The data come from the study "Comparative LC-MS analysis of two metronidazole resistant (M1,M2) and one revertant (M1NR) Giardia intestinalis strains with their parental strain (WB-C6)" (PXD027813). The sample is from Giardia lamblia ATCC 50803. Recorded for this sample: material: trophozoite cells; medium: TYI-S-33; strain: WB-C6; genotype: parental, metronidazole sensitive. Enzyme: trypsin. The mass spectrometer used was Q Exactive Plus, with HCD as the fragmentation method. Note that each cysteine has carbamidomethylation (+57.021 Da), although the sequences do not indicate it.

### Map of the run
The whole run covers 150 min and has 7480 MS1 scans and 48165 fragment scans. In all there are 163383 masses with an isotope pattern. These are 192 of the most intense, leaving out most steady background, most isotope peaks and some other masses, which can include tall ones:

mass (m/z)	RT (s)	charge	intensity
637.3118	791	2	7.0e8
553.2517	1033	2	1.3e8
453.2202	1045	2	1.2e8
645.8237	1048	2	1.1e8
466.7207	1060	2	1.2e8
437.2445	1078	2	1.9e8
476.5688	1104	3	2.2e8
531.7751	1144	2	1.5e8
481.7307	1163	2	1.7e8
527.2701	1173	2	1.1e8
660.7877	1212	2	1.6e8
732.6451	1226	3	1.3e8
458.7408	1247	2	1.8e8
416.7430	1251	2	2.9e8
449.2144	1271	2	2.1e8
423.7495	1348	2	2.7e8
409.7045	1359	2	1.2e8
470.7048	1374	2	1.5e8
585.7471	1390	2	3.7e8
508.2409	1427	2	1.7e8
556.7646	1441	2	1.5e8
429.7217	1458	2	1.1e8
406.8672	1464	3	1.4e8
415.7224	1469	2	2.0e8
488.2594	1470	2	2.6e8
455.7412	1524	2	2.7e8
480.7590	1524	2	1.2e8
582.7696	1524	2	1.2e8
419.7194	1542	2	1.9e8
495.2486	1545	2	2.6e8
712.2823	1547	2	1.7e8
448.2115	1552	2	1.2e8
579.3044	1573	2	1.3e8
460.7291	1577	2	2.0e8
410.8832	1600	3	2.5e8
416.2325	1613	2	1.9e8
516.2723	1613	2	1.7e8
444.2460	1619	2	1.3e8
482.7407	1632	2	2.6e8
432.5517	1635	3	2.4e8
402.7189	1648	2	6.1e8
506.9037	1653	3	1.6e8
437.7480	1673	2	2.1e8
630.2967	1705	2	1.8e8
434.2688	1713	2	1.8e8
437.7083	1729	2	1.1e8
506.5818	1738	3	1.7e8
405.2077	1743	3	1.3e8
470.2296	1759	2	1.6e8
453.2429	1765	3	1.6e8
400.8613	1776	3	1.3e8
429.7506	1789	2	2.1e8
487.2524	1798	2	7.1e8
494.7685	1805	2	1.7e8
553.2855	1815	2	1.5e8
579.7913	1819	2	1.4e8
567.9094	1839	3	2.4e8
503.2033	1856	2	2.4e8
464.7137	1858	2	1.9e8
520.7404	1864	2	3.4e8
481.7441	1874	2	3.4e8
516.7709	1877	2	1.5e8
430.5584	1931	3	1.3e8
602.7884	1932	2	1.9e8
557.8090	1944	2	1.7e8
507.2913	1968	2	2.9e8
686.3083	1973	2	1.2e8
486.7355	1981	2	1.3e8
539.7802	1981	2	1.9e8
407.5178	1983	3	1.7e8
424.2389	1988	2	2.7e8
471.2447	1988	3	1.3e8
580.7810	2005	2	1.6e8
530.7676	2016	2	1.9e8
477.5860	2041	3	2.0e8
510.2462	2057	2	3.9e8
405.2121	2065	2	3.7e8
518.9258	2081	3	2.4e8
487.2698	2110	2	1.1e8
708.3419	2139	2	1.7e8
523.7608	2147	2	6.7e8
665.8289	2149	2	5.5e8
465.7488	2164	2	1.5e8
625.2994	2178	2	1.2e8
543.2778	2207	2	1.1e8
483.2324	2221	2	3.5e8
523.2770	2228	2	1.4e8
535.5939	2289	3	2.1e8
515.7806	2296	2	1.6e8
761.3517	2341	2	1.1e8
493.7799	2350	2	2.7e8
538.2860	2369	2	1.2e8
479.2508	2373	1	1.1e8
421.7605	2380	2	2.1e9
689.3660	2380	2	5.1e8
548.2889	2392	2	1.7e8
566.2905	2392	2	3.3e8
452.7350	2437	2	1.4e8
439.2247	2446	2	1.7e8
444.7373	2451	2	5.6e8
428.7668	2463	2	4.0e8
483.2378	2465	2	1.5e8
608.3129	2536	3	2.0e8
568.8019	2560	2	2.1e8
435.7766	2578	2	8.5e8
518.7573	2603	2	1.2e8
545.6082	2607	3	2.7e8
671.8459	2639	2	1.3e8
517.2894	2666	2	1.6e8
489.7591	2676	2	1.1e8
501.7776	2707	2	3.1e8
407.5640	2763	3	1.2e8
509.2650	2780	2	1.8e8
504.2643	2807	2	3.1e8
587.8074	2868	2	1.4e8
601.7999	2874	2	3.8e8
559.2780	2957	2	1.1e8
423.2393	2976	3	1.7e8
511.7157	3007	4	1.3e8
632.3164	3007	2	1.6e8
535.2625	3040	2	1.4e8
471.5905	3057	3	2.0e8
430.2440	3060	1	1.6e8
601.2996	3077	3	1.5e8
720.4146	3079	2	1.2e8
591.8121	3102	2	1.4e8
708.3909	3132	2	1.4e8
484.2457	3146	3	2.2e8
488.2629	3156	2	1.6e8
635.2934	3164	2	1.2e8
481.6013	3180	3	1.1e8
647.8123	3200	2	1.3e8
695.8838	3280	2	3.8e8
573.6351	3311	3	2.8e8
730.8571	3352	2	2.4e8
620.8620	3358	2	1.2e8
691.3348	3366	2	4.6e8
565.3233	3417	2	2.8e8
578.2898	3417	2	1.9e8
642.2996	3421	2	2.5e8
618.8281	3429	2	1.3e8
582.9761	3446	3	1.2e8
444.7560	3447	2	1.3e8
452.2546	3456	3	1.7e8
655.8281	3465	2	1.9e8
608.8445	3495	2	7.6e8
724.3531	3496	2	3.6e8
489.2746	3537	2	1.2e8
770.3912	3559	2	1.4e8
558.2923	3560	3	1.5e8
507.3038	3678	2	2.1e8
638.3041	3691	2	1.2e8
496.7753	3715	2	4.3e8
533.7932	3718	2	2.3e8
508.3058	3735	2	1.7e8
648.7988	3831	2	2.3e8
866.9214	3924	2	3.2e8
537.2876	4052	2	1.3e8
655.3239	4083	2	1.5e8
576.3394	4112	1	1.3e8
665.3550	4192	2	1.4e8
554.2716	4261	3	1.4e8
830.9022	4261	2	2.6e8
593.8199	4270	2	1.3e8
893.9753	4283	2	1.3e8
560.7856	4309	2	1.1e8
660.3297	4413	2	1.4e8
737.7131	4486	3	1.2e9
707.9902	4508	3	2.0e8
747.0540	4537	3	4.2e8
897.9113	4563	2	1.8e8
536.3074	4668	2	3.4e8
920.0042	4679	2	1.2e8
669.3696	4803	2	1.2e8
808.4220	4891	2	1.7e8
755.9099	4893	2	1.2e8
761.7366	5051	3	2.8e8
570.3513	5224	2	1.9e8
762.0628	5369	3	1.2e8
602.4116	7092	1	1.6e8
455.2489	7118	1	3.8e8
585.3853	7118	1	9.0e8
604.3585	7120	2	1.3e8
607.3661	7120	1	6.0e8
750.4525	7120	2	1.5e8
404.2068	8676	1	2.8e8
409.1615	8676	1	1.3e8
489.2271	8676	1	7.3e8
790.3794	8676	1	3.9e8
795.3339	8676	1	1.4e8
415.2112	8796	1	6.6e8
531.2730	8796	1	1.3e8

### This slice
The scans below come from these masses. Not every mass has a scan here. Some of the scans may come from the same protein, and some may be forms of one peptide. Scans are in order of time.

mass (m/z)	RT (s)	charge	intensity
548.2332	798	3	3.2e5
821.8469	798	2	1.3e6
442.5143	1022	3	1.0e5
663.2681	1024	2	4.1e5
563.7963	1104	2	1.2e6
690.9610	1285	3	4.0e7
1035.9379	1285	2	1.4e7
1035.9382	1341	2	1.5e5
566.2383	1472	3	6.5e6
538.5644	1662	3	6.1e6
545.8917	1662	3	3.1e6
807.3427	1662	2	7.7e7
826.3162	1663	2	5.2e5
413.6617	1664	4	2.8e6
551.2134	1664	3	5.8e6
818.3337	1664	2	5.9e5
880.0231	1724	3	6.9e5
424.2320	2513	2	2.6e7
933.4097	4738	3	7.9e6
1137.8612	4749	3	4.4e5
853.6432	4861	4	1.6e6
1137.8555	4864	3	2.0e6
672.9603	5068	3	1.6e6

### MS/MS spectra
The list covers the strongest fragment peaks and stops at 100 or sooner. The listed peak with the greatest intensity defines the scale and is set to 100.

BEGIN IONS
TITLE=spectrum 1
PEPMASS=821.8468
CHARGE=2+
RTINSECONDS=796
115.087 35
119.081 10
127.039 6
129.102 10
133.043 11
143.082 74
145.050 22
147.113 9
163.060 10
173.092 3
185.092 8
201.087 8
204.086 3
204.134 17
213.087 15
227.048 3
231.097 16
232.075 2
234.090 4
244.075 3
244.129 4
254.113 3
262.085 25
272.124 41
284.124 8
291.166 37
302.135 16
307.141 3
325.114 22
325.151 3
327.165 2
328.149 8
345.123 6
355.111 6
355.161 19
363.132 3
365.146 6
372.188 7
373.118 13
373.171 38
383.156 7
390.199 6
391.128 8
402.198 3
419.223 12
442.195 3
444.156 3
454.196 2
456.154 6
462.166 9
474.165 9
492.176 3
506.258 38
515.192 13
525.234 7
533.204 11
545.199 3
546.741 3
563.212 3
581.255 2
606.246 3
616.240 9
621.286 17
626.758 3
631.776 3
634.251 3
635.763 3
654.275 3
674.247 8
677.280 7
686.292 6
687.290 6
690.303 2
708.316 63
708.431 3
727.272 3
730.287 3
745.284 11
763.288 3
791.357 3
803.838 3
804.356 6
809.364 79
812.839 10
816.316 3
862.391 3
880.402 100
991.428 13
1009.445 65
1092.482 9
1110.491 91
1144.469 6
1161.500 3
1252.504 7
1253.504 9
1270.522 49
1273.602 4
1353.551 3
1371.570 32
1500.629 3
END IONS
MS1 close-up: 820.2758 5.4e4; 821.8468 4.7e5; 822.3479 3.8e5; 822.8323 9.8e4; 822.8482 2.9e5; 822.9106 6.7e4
Ion assignments: y1+ at 147.11 | y2+ at 204.13 | y3+ at 291.17 | y4+ at 419.22 | y5+ at 506.26 | y6+ at 621.29 | y7+ at 708.32 | y8+ at 809.36 | y9+ at 880.40 | y10+ at 1009.45 | y11+ at 1110.49 | y12+ at 1270.52 | y12++ at 635.76 | y13+ at 1371.57 | y13++ at 686.29 | b2+ at 143.08 | b3+ at 272.12 | b4+ at 373.17 | b5+ at 533.20 | b6+ at 634.25 | b7+ at 763.29 | y1-H2O+ at 129.10 | y4-NH3+ at 402.20 | y7-H2O+ at 690.30 | y8-H2O+ at 791.36 | y9-H2O+ at 862.39 | y10-H2O+ at 991.43 | y11-H2O+ at 1092.48 | y11-H2O++ at 546.74 | y12-H2O+ at 1252.50 | y12-NH3+ at 1253.50 | y12-H2O++ at 626.76 | y13-H2O+ at 1353.55 | y13-H2O++ at 677.28 | b3-H2O+ at 254.11 | b4-H2O+ at 355.16 | b5-H2O+ at 515.19 | b6-H2O+ at 616.24 | b7-H2O+ at 745.28 | b8-H2O+ at 816.32 | a2+ at 115.09 | a3+ at 244.13 | precursor-H2O++ at 812.84 | internal AT at 173.09 | internal AE at 201.09 | internal ET-H2O at 213.09 | internal ET at 231.10 | internal TC-CO at 234.09 | internal TC-H2O at 244.08 | internal TC at 262.09 | internal AET-H2O at 284.12 | internal AET at 302.14 | internal TCT-H2O at 345.12 | internal TCT at 363.13 | internal ETC-H2O at 373.12 | internal ETC at 391.13 | internal AETC at 462.17 | internal ETCT at 492.18 | C(cam) immonium at 133.04
Candidate sequences:
- AAETCTEATSDSQSGK, 99%
Protein: a variant or close relative of VSP AS8 (GL50803_0040591, A0A644F515)

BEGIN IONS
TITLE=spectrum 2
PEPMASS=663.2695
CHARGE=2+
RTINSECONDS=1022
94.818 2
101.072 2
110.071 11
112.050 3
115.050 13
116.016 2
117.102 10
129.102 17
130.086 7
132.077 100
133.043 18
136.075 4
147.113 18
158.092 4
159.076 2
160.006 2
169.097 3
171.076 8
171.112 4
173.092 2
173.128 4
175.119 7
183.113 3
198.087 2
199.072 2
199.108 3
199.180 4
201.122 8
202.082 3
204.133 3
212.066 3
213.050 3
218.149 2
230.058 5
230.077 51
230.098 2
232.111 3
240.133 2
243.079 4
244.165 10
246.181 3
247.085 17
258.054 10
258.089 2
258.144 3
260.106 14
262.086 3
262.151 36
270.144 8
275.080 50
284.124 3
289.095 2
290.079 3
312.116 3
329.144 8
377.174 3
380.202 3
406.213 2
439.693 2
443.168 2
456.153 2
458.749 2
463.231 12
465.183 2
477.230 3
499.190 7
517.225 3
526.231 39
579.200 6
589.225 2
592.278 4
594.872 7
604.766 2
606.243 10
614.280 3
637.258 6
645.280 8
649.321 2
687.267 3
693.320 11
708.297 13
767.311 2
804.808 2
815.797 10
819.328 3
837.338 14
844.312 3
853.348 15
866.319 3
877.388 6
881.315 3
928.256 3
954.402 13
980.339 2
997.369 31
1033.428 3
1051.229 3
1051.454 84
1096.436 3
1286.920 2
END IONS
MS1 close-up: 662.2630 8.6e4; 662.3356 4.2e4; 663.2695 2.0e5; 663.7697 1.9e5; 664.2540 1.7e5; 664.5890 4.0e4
Ion assignments: y1+ at 147.11 | y2+ at 246.18 | y3+ at 406.21 | y4+ at 463.23 | y5+ at 592.28 | y6+ at 693.32 | y7+ at 853.35 | y8+ at 954.40 | y9+ at 1051.45 | y9++ at 526.23 | y10++ at 606.24 | b2+ at 275.08 | y1-H2O+ at 129.10 | y1-NH3+ at 130.09 | y9-H2O+ at 1033.43 | y9-H2O++ at 517.23 | b2-NH3+ at 258.05 | b4-NH3+ at 456.15 | a2+ at 247.09 | internal PTCTE at 589.23 | C(cam) immonium at 133.04
Candidate sequences:
- NCPTCTEGCVK, 99%
Protein: a variant or close relative of VSP AS8 (GL50803_0040591, A0A644F515)

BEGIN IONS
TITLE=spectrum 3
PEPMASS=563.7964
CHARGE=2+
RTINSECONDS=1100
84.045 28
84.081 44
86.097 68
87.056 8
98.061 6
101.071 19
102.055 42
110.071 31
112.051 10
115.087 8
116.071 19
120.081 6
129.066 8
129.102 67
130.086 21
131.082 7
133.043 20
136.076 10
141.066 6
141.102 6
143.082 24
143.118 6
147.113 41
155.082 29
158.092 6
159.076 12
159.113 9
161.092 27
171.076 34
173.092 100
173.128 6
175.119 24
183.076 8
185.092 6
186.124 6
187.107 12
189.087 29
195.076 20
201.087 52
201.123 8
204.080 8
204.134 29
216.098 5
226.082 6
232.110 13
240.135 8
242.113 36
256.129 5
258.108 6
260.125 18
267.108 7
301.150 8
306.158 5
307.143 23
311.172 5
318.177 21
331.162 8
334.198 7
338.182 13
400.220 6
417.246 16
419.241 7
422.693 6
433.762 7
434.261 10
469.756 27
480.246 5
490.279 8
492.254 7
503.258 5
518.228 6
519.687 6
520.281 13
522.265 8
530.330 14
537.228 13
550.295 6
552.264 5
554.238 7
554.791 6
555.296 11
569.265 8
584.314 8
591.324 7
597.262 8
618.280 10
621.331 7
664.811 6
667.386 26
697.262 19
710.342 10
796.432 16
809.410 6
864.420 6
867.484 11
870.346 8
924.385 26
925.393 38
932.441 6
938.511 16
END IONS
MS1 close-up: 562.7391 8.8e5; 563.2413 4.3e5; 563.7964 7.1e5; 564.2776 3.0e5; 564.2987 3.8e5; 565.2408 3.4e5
Ion assignments: y1+ at 147.11 | y2+ at 204.13 | y3+ at 318.18 | y4+ at 417.25 | y5+ at 530.33 | y6+ at 667.39 | y6++ at 334.20 | y7+ at 796.43 | y9+ at 938.51 | y9++ at 469.76 | y10++ at 520.28 | b2+ at 189.09 | b3+ at 260.13 | b4+ at 331.16 | b6+ at 597.26 | b7+ at 710.34 | b8+ at 809.41 | y1-H2O+ at 129.10 | y1-NH3+ at 130.09 | y2-H2O+ at 186.12 | y2-NH3+ at 187.11 | y3-NH3+ at 301.15 | y4-NH3+ at 400.22 | b2-H2O+ at 171.08 | b3-H2O+ at 242.11 | a2+ at 161.09 | a6+ at 569.27 | precursor-H2O++ at 554.79 | E-H2O immonium at 84.05 | K-NH3 immonium at 84.08 | L/I immonium at 86.10 | N immonium at 87.06 | E immonium at 102.06 | H immonium at 110.07
Candidate sequences:
- STAAEHLVNGK, 99%
Protein: VSP AS8 (GL50803_0040591, A0A644F515)

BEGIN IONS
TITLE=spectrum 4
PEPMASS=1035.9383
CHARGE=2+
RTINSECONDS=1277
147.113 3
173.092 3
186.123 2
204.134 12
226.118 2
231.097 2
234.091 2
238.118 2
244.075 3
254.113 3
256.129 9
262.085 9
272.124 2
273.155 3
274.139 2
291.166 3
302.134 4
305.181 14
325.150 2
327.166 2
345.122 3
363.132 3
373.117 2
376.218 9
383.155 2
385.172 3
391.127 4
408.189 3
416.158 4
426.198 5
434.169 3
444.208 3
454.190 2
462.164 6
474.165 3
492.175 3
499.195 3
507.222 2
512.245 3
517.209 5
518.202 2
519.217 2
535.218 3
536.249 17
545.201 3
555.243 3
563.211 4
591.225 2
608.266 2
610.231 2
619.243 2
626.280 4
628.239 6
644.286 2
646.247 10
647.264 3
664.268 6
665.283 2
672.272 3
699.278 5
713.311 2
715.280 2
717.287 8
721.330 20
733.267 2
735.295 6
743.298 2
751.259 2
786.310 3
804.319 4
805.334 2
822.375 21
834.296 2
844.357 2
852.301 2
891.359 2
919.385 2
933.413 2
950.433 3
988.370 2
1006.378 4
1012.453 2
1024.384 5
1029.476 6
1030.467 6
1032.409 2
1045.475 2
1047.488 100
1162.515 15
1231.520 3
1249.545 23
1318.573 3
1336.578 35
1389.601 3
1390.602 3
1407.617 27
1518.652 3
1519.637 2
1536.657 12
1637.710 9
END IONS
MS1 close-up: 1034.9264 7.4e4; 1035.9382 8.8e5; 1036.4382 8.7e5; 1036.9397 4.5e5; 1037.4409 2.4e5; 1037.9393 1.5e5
Ion assignments: y1+ at 147.11 | y2+ at 204.13 | y3+ at 305.18 | y4+ at 376.22 | y5+ at 536.25 | y7+ at 721.33 | y8+ at 822.38 | y9+ at 950.43 | y10+ at 1047.49 | y11+ at 1162.52 | y12+ at 1249.55 | y13+ at 1336.58 | y14+ at 1407.62 | y15+ at 1536.66 | y16+ at 1637.71 | b2+ at 173.09 | b3+ at 274.14 | b4+ at 434.17 | b5+ at 535.22 | b7+ at 735.30 | b10+ at 1024.38 | y2-H2O+ at 186.12 | y5-NH3+ at 519.22 | y9-NH3+ at 933.41 | y10-H2O+ at 1029.48 | y10-NH3+ at 1030.47 | y13-H2O+ at 1318.57 | y14-H2O+ at 1389.60 | y15-H2O+ at 1518.65 | y15-NH3+ at 1519.64 | b3-H2O+ at 256.13 | b4-H2O+ at 416.16 | b5-H2O+ at 517.21 | b6-H2O+ at 646.25 | b7-H2O+ at 717.29 | b8-H2O+ at 804.32 | b10-H2O+ at 1006.38 | a5+ at 507.22 | internal PQ at 226.12 | internal TE at 231.10 | internal TC-CO at 234.09 | internal TC-H2O at 244.08 | internal TC at 262.09 | internal TEA at 302.13 | internal PQT at 327.17 | internal TTC-H2O at 345.12 | internal TTC at 363.13 | internal CTE-H2O at 373.12 | internal CTE at 391.13 | internal CTEA at 462.16 | internal TCTE at 492.18 | internal PQTGQ at 512.25 | internal PQTGQC at 672.27 | y14-H2O+ isotope at 1390.60
Candidate sequences:
- ATTCTEASSDPQTGQCATGK, 99%
Protein: VSP AS8 (GL50803_0040591, A0A644F515)

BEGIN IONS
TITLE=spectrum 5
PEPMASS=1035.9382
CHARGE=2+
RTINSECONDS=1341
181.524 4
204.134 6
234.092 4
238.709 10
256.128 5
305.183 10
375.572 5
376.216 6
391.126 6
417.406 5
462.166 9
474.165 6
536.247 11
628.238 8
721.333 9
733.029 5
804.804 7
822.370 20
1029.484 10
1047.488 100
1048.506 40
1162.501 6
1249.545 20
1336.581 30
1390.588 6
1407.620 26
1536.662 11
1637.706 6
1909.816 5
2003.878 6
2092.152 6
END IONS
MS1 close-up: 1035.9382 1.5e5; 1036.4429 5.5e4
Same precursor as scan 4. Recurring here: that scan's y8+, y10+, y11+, y12+, y13+, y14+, y15+ and y16+.
Ion assignments: y2+ at 204.13 | y3+ at 305.18 | y4+ at 376.22 | y5+ at 536.25 | y7+ at 721.33 | y8+ at 822.37 | y10+ at 1047.49 | y11+ at 1162.50 | y12+ at 1249.55 | y13+ at 1336.58 | y14+ at 1407.62 | y15+ at 1536.66 | y16+ at 1637.71 | y10-H2O+ at 1029.48 | y14-NH3+ at 1390.59 | b3-H2O+ at 256.13 | internal CTE at 391.13 | internal CTEA at 462.17
Candidate sequences:
- ATTCTEASSDPQTGQCATGK, 99%
Protein: VSP AS8 (GL50803_0040591, A0A644F515)

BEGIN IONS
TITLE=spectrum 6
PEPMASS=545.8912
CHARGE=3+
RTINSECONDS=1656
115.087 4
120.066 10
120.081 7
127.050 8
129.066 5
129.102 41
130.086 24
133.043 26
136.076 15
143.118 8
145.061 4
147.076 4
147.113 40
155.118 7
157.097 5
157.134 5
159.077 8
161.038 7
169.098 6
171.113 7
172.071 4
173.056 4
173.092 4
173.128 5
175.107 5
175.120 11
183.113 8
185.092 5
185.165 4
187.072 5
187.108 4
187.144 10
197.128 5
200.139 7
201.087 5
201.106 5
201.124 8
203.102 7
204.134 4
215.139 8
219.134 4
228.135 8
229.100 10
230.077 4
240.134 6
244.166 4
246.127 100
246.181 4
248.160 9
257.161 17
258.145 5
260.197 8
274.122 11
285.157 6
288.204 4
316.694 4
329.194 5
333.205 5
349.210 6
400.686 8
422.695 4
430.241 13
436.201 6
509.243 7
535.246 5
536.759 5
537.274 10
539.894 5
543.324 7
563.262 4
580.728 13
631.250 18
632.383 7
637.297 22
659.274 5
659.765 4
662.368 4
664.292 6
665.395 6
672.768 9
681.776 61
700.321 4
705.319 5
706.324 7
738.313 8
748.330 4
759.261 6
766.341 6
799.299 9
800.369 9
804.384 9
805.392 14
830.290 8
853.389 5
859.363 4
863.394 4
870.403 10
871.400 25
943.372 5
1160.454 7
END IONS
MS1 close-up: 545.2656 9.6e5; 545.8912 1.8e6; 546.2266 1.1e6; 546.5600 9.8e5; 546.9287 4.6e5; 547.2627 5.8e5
Ion assignments: y1+ at 147.11 | y2+ at 248.16 | y3+ at 349.21 | y3++ at 175.11 | y4+ at 509.24 | y6+ at 637.30 | y7+ at 766.34 | y11+ at 1160.45 | y11++ at 580.73 | y12++ at 631.25 | y13++ at 681.78 | y14++ at 738.31 | b2+ at 274.12 | b7+ at 799.30 | y1-H2O+ at 129.10 | y1-NH3+ at 130.09 | y7-H2O+ at 748.33 | y13-H2O++ at 672.77 | a1+ at 133.04 | a2+ at 246.13 | precursor-H2O+++ at 539.89 | internal GA at 129.07 | internal TG at 159.08 | internal AE-CO at 173.09 | internal TT-H2O at 185.09 | internal DA at 187.07 | internal IT-CO at 187.14 | internal IT-H2O at 197.13 | internal AE at 201.09 | internal TT at 203.10 | internal IT at 215.14
Candidate sequences:
- CITTGEDAEGACTTK with a sodium ion in place of a proton (+21.982 Da) (unlocalised), 90%
Protein: VSP AS8 (GL50803_0040591, A0A644F515)

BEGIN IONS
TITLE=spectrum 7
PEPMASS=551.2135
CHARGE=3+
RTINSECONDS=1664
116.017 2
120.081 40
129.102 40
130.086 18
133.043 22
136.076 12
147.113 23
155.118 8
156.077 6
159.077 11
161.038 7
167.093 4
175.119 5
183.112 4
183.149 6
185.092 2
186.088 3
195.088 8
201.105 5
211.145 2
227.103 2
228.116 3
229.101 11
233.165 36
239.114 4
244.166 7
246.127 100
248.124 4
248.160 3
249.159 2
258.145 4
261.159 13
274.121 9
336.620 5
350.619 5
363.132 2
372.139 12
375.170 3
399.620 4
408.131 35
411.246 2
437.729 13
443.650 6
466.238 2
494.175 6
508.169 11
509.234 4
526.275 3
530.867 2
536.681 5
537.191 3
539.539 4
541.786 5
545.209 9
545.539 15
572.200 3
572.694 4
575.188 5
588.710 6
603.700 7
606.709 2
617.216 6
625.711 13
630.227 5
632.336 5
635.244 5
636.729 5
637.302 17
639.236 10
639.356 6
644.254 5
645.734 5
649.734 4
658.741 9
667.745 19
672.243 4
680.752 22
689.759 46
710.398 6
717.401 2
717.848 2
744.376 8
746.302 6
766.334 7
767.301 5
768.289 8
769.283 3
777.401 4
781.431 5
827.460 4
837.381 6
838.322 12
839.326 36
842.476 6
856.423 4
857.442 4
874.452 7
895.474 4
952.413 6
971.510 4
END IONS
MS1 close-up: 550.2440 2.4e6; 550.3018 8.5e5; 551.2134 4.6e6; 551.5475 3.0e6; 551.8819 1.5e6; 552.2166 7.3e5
Against scan 6, this peptide measures about 15.97 Da heavier. The peaks in common include that scan's b2+, y1+, y2+, y4+, y6+ and y7+. Moved by the same mass, divided by the ion's charge: that scan's y11++ to 588.71, y12++ to 639.24, y13++ to 689.76, y14++ to 746.30.
Ion assignments: y1+ at 147.11 | y2+ at 248.16 | y4+ at 509.23 | y6+ at 637.30 | y7+ at 766.33 | y8+ at 837.38 | y9+ at 952.41 | y11++ at 588.71 | y12++ at 639.24 | y13++ at 689.76 | y14++ at 746.30 | b2+ at 274.12 | b3+ at 375.17 | y1-H2O+ at 129.10 | y1-NH3+ at 130.09 | y12-H2O++ at 630.23 | y13-H2O++ at 680.75 | a1+ at 133.04 | a2+ at 246.13 | precursor-H2O+++ at 545.21 | precursor-NH3+++ at 545.54 | internal CTT at 363.13
Candidate sequences:
- CITTGEDAEGACTTK, carrying a calcium ion in place of two protons (+37.947 Da) at an undetermined site, 90%
Protein: VSP AS8 (GL50803_0040591, A0A644F515)

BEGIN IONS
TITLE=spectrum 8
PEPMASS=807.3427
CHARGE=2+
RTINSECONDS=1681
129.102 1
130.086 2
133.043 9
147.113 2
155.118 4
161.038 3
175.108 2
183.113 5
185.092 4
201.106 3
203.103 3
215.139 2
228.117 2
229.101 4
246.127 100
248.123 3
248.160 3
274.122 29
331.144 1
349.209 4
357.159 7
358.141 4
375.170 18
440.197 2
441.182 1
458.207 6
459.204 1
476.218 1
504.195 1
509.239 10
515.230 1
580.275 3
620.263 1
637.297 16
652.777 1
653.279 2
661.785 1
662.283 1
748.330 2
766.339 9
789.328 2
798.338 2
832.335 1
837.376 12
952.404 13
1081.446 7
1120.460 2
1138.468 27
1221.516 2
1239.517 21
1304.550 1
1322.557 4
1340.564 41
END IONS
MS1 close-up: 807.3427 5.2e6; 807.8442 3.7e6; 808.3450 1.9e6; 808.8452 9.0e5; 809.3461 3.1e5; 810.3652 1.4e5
Relative to scan 6, the neutral mass is about 21.98 Da lighter. Shared peaks include scan 6's b2+, y1+, y2+, y3+, y4+, y6+ and y7+. Moved by the same mass, divided by the ion's charge: scan 6's y11+ to 1138.47, y12++ to 620.26.
Ion assignments: y1+ at 147.11 | y2+ at 248.16 | y3+ at 349.21 | y4+ at 509.24 | y5+ at 580.28 | y6+ at 637.30 | y7+ at 766.34 | y8+ at 837.38 | y9+ at 952.40 | y10+ at 1081.45 | y11+ at 1138.47 | y12+ at 1239.52 | y12++ at 620.26 | y13+ at 1340.56 | b2+ at 274.12 | b3+ at 375.17 | b4+ at 476.22 | b6+ at 662.28 | y1-H2O+ at 129.10 | y1-NH3+ at 130.09 | y7-H2O+ at 748.33 | y11-H2O+ at 1120.46 | y12-H2O+ at 1221.52 | y13-H2O+ at 1322.56 | y13-H2O++ at 661.79 | b3-H2O+ at 357.16 | b4-H2O+ at 458.21 | b5-H2O+ at 515.23 | a1+ at 133.04 | a2+ at 246.13 | precursor-H2O++ at 798.34 | internal TT-CO at 175.11 | internal TT-H2O at 185.09 | internal TT at 203.10 | internal IT at 215.14
Candidate sequences:
- CITTGEDAEGACTTK, 99%
Protein: VSP AS8 (GL50803_0040591, A0A644F515)

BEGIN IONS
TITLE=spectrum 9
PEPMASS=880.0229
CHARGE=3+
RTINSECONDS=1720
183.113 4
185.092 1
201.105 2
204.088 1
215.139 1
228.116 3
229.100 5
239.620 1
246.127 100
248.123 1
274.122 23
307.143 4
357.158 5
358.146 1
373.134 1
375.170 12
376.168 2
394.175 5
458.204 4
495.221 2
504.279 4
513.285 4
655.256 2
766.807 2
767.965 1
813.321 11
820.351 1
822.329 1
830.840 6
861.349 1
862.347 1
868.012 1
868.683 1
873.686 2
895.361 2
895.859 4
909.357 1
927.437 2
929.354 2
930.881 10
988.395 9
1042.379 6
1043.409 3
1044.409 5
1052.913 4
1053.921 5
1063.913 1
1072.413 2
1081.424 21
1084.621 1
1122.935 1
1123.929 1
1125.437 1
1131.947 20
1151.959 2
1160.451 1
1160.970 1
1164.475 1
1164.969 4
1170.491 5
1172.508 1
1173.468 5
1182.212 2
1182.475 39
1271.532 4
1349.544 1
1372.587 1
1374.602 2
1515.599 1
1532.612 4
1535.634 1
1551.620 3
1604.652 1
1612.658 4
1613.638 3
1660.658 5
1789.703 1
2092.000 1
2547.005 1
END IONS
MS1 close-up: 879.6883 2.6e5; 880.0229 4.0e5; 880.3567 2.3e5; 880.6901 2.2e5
Ion assignments: y2+ at 307.14 | y3+ at 394.18 | y4+ at 495.22 | y5+ at 655.26 | y7+ at 813.32 | y9+ at 1042.38 | y10+ at 1170.49 | y11+ at 1271.53 | y12+ at 1372.59 | y13+ at 1532.61 | y13++ at 766.81 | y15+ at 1660.66 | y15++ at 830.84 | y16+ at 1789.70 | y16++ at 895.36 | y17++ at 930.88 | y18++ at 988.40 | y19++ at 1052.91 | y20++ at 1081.42 | y21++ at 1131.95 | y22++ at 1182.48 | b2+ at 274.12 | b3+ at 375.17 | y3-H2O+ at 376.17 | y13-NH3+ at 1515.60 | y15-NH3++ at 822.33 | y19-NH3++ at 1044.41 | y20-H2O++ at 1072.41 | y21-H2O++ at 1122.94 | y22-H2O++ at 1173.47 | b3-H2O+ at 357.16 | b4-H2O+ at 458.20 | a2+ at 246.13 | precursor-H2O+++ at 873.69 | internal IT at 215.14 | internal GEDA at 373.13 | y16++ isotope at 895.86
Candidate sequences:
- CITTGEDAEGACTTKNDGTCTSCK via the M+1 peak, 99%
Protein: VSP AS8 (GL50803_0040591, A0A644F515)

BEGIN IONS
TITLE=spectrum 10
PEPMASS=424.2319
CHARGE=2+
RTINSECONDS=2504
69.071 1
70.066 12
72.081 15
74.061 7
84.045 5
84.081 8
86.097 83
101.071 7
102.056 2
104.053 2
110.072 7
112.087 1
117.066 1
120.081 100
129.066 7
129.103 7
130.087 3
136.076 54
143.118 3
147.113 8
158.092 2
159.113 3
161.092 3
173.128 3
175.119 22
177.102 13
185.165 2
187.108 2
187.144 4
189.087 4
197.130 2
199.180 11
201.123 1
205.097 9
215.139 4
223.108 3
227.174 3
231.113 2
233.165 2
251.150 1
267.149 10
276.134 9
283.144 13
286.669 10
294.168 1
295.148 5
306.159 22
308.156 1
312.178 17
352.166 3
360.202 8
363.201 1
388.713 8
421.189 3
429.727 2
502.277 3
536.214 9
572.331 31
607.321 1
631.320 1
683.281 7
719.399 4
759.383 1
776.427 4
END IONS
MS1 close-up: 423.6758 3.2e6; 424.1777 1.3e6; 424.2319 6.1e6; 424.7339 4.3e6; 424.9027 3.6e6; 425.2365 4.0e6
Ion assignments: y1+ at 175.12 | y2+ at 312.18 | y4+ at 572.33 | y4++ at 286.67 | y5+ at 719.40 | y5++ at 360.20 | y6+ at 776.43 | y6++ at 388.71 | b2+ at 129.07 | b3+ at 276.13 | y1-NH3+ at 158.09 | y2-H2O+ at 294.17 | y2-NH3+ at 295.15 | a2+ at 101.07 | internal GF-CO at 177.10 | internal GF at 205.10 | internal LH at 251.15 | internal GFF at 352.17 | L/I immonium at 86.10 | H immonium at 110.07 | R-NH3 immonium at 112.09 | F immonium at 120.08
Candidate sequences:
- AGFFLHR, 99%
Protein: VSP AS8 (GL50803_0040591, A0A644F515)

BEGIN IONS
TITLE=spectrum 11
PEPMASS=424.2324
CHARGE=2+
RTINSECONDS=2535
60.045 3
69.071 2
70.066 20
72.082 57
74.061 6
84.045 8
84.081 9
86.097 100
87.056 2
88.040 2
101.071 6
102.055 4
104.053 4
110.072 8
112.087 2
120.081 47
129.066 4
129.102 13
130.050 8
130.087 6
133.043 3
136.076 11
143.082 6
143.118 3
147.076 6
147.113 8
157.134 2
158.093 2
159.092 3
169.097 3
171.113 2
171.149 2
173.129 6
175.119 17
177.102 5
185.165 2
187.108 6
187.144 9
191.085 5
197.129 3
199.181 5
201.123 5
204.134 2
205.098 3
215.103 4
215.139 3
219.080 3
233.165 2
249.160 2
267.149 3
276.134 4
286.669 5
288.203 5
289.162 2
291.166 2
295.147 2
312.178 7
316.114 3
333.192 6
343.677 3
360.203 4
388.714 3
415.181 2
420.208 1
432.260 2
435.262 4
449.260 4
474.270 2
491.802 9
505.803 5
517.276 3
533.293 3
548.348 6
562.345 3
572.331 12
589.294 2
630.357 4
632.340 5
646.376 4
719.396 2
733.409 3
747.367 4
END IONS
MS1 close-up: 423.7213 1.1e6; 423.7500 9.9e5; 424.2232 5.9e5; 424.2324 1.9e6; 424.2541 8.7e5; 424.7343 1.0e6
The same precursor as scan 10. Recurring here: that scan's b3+, y1+, y2+, y4+, y4++, y5+, y5++ and y6++.
Ion assignments: y1+ at 175.12 | y2+ at 312.18 | y4+ at 572.33 | y4++ at 286.67 | y5+ at 719.40 | y5++ at 360.20 | y6++ at 388.71 | b2+ at 129.07 | b3+ at 276.13 | y1-NH3+ at 158.09 | a2+ at 101.07 | L/I immonium at 86.10 | H immonium at 110.07 | R-NH3 immonium at 112.09 | F immonium at 120.08
Candidate sequences:
- AGFFLHR, 90%
Protein: VSP AS8 (GL50803_0040591, A0A644F515)

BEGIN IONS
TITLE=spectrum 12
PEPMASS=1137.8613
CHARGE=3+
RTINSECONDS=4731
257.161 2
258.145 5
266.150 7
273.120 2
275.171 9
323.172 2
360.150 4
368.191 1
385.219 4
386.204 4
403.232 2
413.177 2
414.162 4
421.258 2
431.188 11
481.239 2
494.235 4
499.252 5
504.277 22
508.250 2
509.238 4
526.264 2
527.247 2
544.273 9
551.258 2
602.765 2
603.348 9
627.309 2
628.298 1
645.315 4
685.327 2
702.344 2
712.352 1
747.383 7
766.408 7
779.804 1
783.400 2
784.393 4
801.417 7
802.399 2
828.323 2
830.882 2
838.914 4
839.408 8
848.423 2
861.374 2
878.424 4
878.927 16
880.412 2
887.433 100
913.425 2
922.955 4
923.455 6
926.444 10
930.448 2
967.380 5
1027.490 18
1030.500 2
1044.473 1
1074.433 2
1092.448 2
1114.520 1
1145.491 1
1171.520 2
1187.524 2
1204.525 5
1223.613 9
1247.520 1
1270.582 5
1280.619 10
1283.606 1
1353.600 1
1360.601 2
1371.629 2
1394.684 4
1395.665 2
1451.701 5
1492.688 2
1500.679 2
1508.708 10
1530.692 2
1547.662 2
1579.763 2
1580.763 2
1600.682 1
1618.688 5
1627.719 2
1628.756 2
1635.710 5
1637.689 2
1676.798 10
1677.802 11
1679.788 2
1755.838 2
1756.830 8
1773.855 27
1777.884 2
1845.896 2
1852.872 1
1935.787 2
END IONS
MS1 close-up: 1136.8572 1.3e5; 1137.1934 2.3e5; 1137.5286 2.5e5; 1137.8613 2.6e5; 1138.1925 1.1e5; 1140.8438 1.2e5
Ion assignments: y2+ at 275.17 | y3+ at 403.23 | y4+ at 504.28 | y5+ at 603.35 | y6+ at 766.41 | y7+ at 926.44 | y8+ at 1027.49 | y10+ at 1223.61 | y11+ at 1280.62 | y16+ at 1679.79 | b4+ at 360.15 | b5+ at 431.19 | b6+ at 544.27 | b7+ at 645.32 | b8+ at 702.34 | b9+ at 801.42 | b10+ at 930.45 | b12+ at 1204.53 | b16+ at 1635.71 | y2-H2O+ at 257.16 | y2-NH3+ at 258.15 | y3-H2O+ at 385.22 | y3-NH3+ at 386.20 | y17-NH3++ at 880.41 | b5-H2O+ at 413.18 | b5-NH3+ at 414.16 | b6-H2O+ at 526.26 | b6-NH3+ at 527.25 | b7-H2O+ at 627.31 | b7-NH3+ at 628.30 | b8-NH3+ at 685.33 | b9-H2O+ at 783.40 | b9-NH3+ at 784.39 | b10-NH3+ at 913.43 | b15-NH3+ at 1547.66 | b16-NH3+ at 1618.69 | internal APP at 266.15 | internal SNA at 273.12
Candidate sequences:
- ASSNAITGVENCISCAPPTGGSGPVTCYVTQQK, 99%
Protein: a variant or close relative of VSP AS8 (GL50803_0040591, A0A644F515)

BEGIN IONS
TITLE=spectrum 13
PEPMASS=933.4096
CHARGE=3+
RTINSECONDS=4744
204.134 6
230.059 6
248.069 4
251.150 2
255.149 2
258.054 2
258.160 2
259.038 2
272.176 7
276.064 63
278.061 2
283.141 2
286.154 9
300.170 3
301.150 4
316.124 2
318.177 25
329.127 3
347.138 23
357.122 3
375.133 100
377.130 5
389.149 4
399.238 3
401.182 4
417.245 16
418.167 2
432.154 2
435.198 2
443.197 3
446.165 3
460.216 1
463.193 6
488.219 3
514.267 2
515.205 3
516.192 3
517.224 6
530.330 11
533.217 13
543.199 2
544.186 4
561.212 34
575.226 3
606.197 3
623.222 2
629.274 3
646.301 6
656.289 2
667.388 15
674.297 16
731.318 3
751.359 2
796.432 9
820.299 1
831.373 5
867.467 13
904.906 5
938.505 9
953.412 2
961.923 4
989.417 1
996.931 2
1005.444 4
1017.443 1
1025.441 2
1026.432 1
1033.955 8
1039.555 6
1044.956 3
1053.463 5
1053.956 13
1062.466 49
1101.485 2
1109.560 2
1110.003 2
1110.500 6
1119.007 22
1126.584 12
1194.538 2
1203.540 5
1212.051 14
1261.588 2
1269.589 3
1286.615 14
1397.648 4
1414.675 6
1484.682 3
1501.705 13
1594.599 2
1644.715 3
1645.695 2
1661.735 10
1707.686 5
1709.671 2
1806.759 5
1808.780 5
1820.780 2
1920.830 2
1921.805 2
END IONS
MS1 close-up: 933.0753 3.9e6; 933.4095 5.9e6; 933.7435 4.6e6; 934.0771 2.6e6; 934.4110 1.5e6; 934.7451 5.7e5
Ion assignments: y2+ at 204.13 | y3+ at 318.18 | y4+ at 417.25 | y5+ at 530.33 | y6+ at 667.39 | y7+ at 796.43 | y8+ at 867.47 | y9+ at 938.51 | y10+ at 1039.56 | y11+ at 1126.58 | y12+ at 1286.62 | y13+ at 1414.68 | y14+ at 1501.71 | y14++ at 751.36 | y15+ at 1661.74 | y15++ at 831.37 | y16++ at 904.91 | y17++ at 961.92 | y18++ at 1005.44 | y19++ at 1033.96 | y20++ at 1062.47 | y21++ at 1119.01 | y22++ at 1212.05 | y23++ at 1261.59 | b2+ at 276.06 | b3+ at 375.13 | b4+ at 561.21 | b5+ at 674.30 | b6+ at 731.32 | b9+ at 989.42 | y3-NH3+ at 301.15 | y4-H2O+ at 399.24 | y11-NH3+ at 1109.56 | y12-NH3+ at 1269.59 | y13-NH3+ at 1397.65 | y14-NH3+ at 1484.68 | y15-NH3+ at 1644.72 | y17-NH3++ at 953.41 | y18-NH3++ at 996.93 | y19-NH3++ at 1025.44 | y20-H2O++ at 1053.46 | y20-NH3++ at 1053.96 | y21-H2O++ at 1110.00 | y21-NH3++ at 1110.50 | y22-NH3++ at 1203.54 | b2-H2O+ at 258.05 | b3-H2O+ at 357.12 | b4-H2O+ at 543.20 | b5-H2O+ at 656.29 | a2+ at 248.07 | a3+ at 347.14 | a4+ at 533.22 | a5+ at 646.30 | internal HL at 251.15 | internal VW-CO at 258.16 | internal WI-CO at 272.18 | internal VW at 286.15 | internal WI at 300.17 | internal GGSN at 316.12 | internal DVW at 401.18 | internal DVWI at 514.27
Candidate sequences:
- CDVWIGGSNFCSQCSTAAEHLVNGK via the M+1 peak, 99%
Protein: VSP AS8 (GL50803_0040591, A0A644F515)

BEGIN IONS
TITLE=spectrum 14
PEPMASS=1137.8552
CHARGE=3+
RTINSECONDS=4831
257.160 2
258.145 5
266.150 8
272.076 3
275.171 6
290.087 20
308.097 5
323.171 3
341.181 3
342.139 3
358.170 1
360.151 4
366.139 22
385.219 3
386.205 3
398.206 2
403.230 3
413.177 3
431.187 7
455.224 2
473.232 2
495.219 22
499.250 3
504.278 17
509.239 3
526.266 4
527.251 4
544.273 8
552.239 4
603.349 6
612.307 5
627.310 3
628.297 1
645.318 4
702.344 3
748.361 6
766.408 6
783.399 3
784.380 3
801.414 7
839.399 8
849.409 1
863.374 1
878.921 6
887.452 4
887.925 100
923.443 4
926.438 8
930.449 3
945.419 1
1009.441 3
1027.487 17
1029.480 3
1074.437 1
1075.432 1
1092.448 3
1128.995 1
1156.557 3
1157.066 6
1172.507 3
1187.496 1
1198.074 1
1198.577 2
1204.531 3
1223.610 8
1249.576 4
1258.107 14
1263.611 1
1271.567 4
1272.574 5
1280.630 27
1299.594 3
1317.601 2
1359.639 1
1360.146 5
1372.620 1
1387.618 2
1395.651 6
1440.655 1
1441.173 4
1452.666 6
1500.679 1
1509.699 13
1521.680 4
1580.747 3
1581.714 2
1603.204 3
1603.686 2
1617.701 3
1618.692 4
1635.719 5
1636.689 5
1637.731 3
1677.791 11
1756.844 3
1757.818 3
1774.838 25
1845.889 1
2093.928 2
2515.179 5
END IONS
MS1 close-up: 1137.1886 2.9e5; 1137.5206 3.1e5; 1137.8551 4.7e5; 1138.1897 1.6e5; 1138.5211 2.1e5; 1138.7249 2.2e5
The same precursor as scan 12, but 2 min later. Recurring here: that scan's y3+, y4+, y5+, y6+, y7+, y8+, y10+ and y11+.
Ion assignments: y2+ at 275.17 | y3+ at 403.23 | y4+ at 504.28 | y5+ at 603.35 | y6+ at 766.41 | y7+ at 926.44 | y8+ at 1027.49 | y10+ at 1223.61 | y10++ at 612.31 | y11+ at 1280.63 | b4+ at 360.15 | b5+ at 431.19 | b6+ at 544.27 | b7+ at 645.32 | b8+ at 702.34 | b9+ at 801.41 | b10+ at 930.45 | b12+ at 1204.53 | b13+ at 1317.60 | b16+ at 1635.72 | y2-H2O+ at 257.16 | y2-NH3+ at 258.15 | y3-H2O+ at 385.22 | y3-NH3+ at 386.21 | y11-NH3+ at 1263.61 | b4-H2O+ at 342.14 | b5-H2O+ at 413.18 | b6-H2O+ at 526.27 | b6-NH3+ at 527.25 | b7-H2O+ at 627.31 | b7-NH3+ at 628.30 | b9-H2O+ at 783.40 | b9-NH3+ at 784.38 | b12-NH3+ at 1187.50 | b13-H2O+ at 1299.59 | b14-NH3+ at 1387.62 | b16-H2O+ at 1617.70 | b16-NH3+ at 1618.69 | internal APP at 266.15 | internal SGPV at 341.18 | internal TQQ at 358.17
Candidate sequences:
- ASSNAITGVENCISCAPPTGGSGPVTCYVTQQK, 99%
Protein: a variant or close relative of VSP AS8 (GL50803_0040591, A0A644F515)

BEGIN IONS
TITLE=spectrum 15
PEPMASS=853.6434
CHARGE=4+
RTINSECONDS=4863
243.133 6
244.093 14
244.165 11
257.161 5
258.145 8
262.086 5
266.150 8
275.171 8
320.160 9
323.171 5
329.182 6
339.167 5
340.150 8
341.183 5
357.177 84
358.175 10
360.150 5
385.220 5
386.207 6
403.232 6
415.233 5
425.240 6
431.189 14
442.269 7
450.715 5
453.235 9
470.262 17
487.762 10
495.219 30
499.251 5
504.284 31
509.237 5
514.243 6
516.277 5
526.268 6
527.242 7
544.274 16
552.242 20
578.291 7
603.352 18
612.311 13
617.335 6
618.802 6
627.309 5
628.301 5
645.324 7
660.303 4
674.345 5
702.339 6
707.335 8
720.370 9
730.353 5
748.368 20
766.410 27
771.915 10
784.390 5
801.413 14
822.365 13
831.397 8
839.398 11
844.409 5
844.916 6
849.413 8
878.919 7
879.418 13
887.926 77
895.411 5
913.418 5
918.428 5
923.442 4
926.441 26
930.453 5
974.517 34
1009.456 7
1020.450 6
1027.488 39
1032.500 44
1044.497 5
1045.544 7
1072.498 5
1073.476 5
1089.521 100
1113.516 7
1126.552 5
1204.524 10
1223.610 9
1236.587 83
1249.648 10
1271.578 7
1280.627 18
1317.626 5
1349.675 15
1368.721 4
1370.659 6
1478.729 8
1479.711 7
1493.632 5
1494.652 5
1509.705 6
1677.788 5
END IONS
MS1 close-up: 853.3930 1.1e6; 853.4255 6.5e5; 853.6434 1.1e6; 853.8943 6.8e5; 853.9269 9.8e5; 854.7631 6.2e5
The same neutral mass as scan 14, in a different charge state. The peaks in common include scan 14's y4+, y5+, y6+, y7+, y8+, y10+, y10++ and y11+.
Ion assignments: y2+ at 275.17 | y3+ at 403.23 | y4+ at 504.28 | y5+ at 603.35 | y6+ at 766.41 | y7+ at 926.44 | y8+ at 1027.49 | y8++ at 514.24 | y9+ at 1126.55 | y10+ at 1223.61 | y10++ at 612.31 | y11+ at 1280.63 | b4+ at 360.15 | b5+ at 431.19 | b6+ at 544.27 | b7+ at 645.32 | b8+ at 702.34 | b9+ at 801.41 | b10+ at 930.45 | b11+ at 1044.50 | b12+ at 1204.52 | b13+ at 1317.63 | y2-H2O+ at 257.16 | y2-NH3+ at 258.15 | y3-H2O+ at 385.22 | y3-NH3+ at 386.21 | y12-H2O+ at 1349.68 | y16-H2O++ at 831.40 | b6-H2O+ at 526.27 | b6-NH3+ at 527.24 | b7-H2O+ at 627.31 | b7-NH3+ at 628.30 | b9-NH3+ at 784.39 | b10-NH3+ at 913.42 | a6+ at 516.28 | a8+ at 674.35 | internal APP at 266.15 | internal VTQ at 329.18 | internal SGPV at 341.18 | internal TQQ at 358.18
Candidate sequences:
- ASSNAITGVENCISCAPPTGGSGPVTCYVTQQK, 99%
Protein: a variant or close relative of VSP AS8 (GL50803_0040591, A0A644F515)

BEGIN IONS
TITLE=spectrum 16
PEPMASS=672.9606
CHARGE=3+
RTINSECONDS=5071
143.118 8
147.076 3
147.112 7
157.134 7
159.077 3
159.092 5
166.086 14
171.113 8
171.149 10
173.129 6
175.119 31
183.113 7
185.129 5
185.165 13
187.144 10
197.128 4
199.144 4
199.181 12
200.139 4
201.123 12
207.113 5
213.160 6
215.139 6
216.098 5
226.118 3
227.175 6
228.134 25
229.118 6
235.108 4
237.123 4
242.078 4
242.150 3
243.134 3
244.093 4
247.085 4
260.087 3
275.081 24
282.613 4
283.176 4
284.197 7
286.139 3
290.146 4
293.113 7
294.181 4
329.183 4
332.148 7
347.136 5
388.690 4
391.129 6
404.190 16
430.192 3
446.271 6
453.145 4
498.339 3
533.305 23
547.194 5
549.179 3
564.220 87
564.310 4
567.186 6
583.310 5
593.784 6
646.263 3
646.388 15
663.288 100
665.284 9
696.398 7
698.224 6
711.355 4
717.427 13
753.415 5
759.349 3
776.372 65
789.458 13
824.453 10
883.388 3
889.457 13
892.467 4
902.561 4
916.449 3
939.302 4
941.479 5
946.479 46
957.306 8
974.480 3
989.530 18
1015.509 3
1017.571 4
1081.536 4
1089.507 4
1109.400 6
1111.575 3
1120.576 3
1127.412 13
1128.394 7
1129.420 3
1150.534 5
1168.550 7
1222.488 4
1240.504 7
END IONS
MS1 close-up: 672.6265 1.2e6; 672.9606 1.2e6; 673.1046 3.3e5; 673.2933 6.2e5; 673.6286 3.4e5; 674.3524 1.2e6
Ion assignments: y1+ at 175.12 | y2+ at 290.15 | y3+ at 404.19 | y4+ at 564.22 | y4++ at 282.61 | y5+ at 663.29 | y5++ at 332.15 | y6+ at 776.37 | y6++ at 388.69 | y7+ at 889.46 | y8+ at 946.48 | b3+ at 275.08 | b5+ at 567.19 | b6+ at 698.22 | b9+ at 957.31 | b11+ at 1127.41 | b12+ at 1240.50 | y4-NH3+ at 547.19 | y5-NH3+ at 646.26 | y6-NH3+ at 759.35 | b5-H2O+ at 549.18 | b9-H2O+ at 939.30 | b11-H2O+ at 1109.40 | b12-H2O+ at 1222.49 | a3+ at 247.09 | internal IG-CO at 143.12 | internal IG at 171.11 | internal LV-CO at 185.17 | internal LL-CO at 199.18 | internal DI-CO at 201.12 | internal LV at 213.16 | internal LL at 227.18 | internal DI at 229.12 | internal GSD-H2O at 242.08 | internal GSD at 260.09 | internal IGL at 284.20 | internal DIG at 286.14 | internal YE at 293.11 | internal MGSD at 391.13 | internal CYE at 453.15
Candidate sequences:
- GGCYEMGSDIGLLVCNDR via the M+1 peak, 99%
Protein: VSP AS8 (GL50803_0040591, A0A644F515)

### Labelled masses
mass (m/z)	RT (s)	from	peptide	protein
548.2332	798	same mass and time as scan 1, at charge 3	AAETCTEATSDSQSGK	a variant or close relative of VSP AS8 (A0A644F515)
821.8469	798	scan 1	AAETCTEATSDSQSGK	a variant or close relative of VSP AS8 (A0A644F515)
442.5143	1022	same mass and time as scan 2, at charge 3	NCPTCTEGCVK	a variant or close relative of VSP AS8 (A0A644F515)
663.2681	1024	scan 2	NCPTCTEGCVK	a variant or close relative of VSP AS8 (A0A644F515)
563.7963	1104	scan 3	STAAEHLVNGK	VSP AS8 (A0A644F515)
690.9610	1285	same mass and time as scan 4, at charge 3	ATTCTEASSDPQTGQCATGK	VSP AS8 (A0A644F515)
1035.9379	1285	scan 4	ATTCTEASSDPQTGQCATGK	VSP AS8 (A0A644F515)
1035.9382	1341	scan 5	ATTCTEASSDPQTGQCATGK	VSP AS8 (A0A644F515)
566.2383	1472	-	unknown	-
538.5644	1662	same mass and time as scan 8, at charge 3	CITTGEDAEGACTTK	VSP AS8 (A0A644F515)
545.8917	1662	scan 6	CITTGEDAEGACTTK + a sodium ion in place of a proton (+21.982 Da) (site open)	VSP AS8 (A0A644F515)
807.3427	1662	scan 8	CITTGEDAEGACTTK	VSP AS8 (A0A644F515)
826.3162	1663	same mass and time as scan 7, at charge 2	CITTGEDAEGACTTK, carrying a calcium ion in place of two protons (+37.947 Da) at an undetermined site	VSP AS8 (A0A644F515)
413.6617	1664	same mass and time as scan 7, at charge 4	CITTGEDAEGACTTK with a calcium ion in place of two protons (+37.947 Da) (unlocalised)	VSP AS8 (A0A644F515)
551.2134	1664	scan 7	CITTGEDAEGACTTK with a calcium ion in place of two protons (+37.947 Da); the site is not settled	VSP AS8 (A0A644F515)
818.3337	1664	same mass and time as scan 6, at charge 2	CITTGEDAEGACTTK + a sodium ion in place of a proton (+21.982 Da) (site open)	VSP AS8 (A0A644F515)
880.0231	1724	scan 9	CITTGEDAEGACTTKNDGTCTSCK via the M+1 peak	VSP AS8 (A0A644F515)
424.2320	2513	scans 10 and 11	AGFFLHR	VSP AS8 (A0A644F515)
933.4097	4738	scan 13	CDVWIGGSNFCSQCSTAAEHLVNGK via the M+1 peak	VSP AS8 (A0A644F515)
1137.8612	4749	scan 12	ASSNAITGVENCISCAPPTGGSGPVTCYVTQQK	a variant or close relative of VSP AS8 (A0A644F515)
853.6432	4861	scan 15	ASSNAITGVENCISCAPPTGGSGPVTCYVTQQK	a variant or close relative of VSP AS8 (A0A644F515)
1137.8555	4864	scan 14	ASSNAITGVENCISCAPPTGGSGPVTCYVTQQK	a variant or close relative of VSP AS8 (A0A644F515)
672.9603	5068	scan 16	GGCYEMGSDIGLLVCNDR via the M+1 peak	VSP AS8 (A0A644F515)

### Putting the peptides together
- Scans 1, 2, 3, 4, 5, 6, 7, 8, 9, 10, 11, 12, 13, 14, 15 and 16: 10 peptides of VSP AS8 (GL50803_0040591, A0A644F515) or of its close relatives.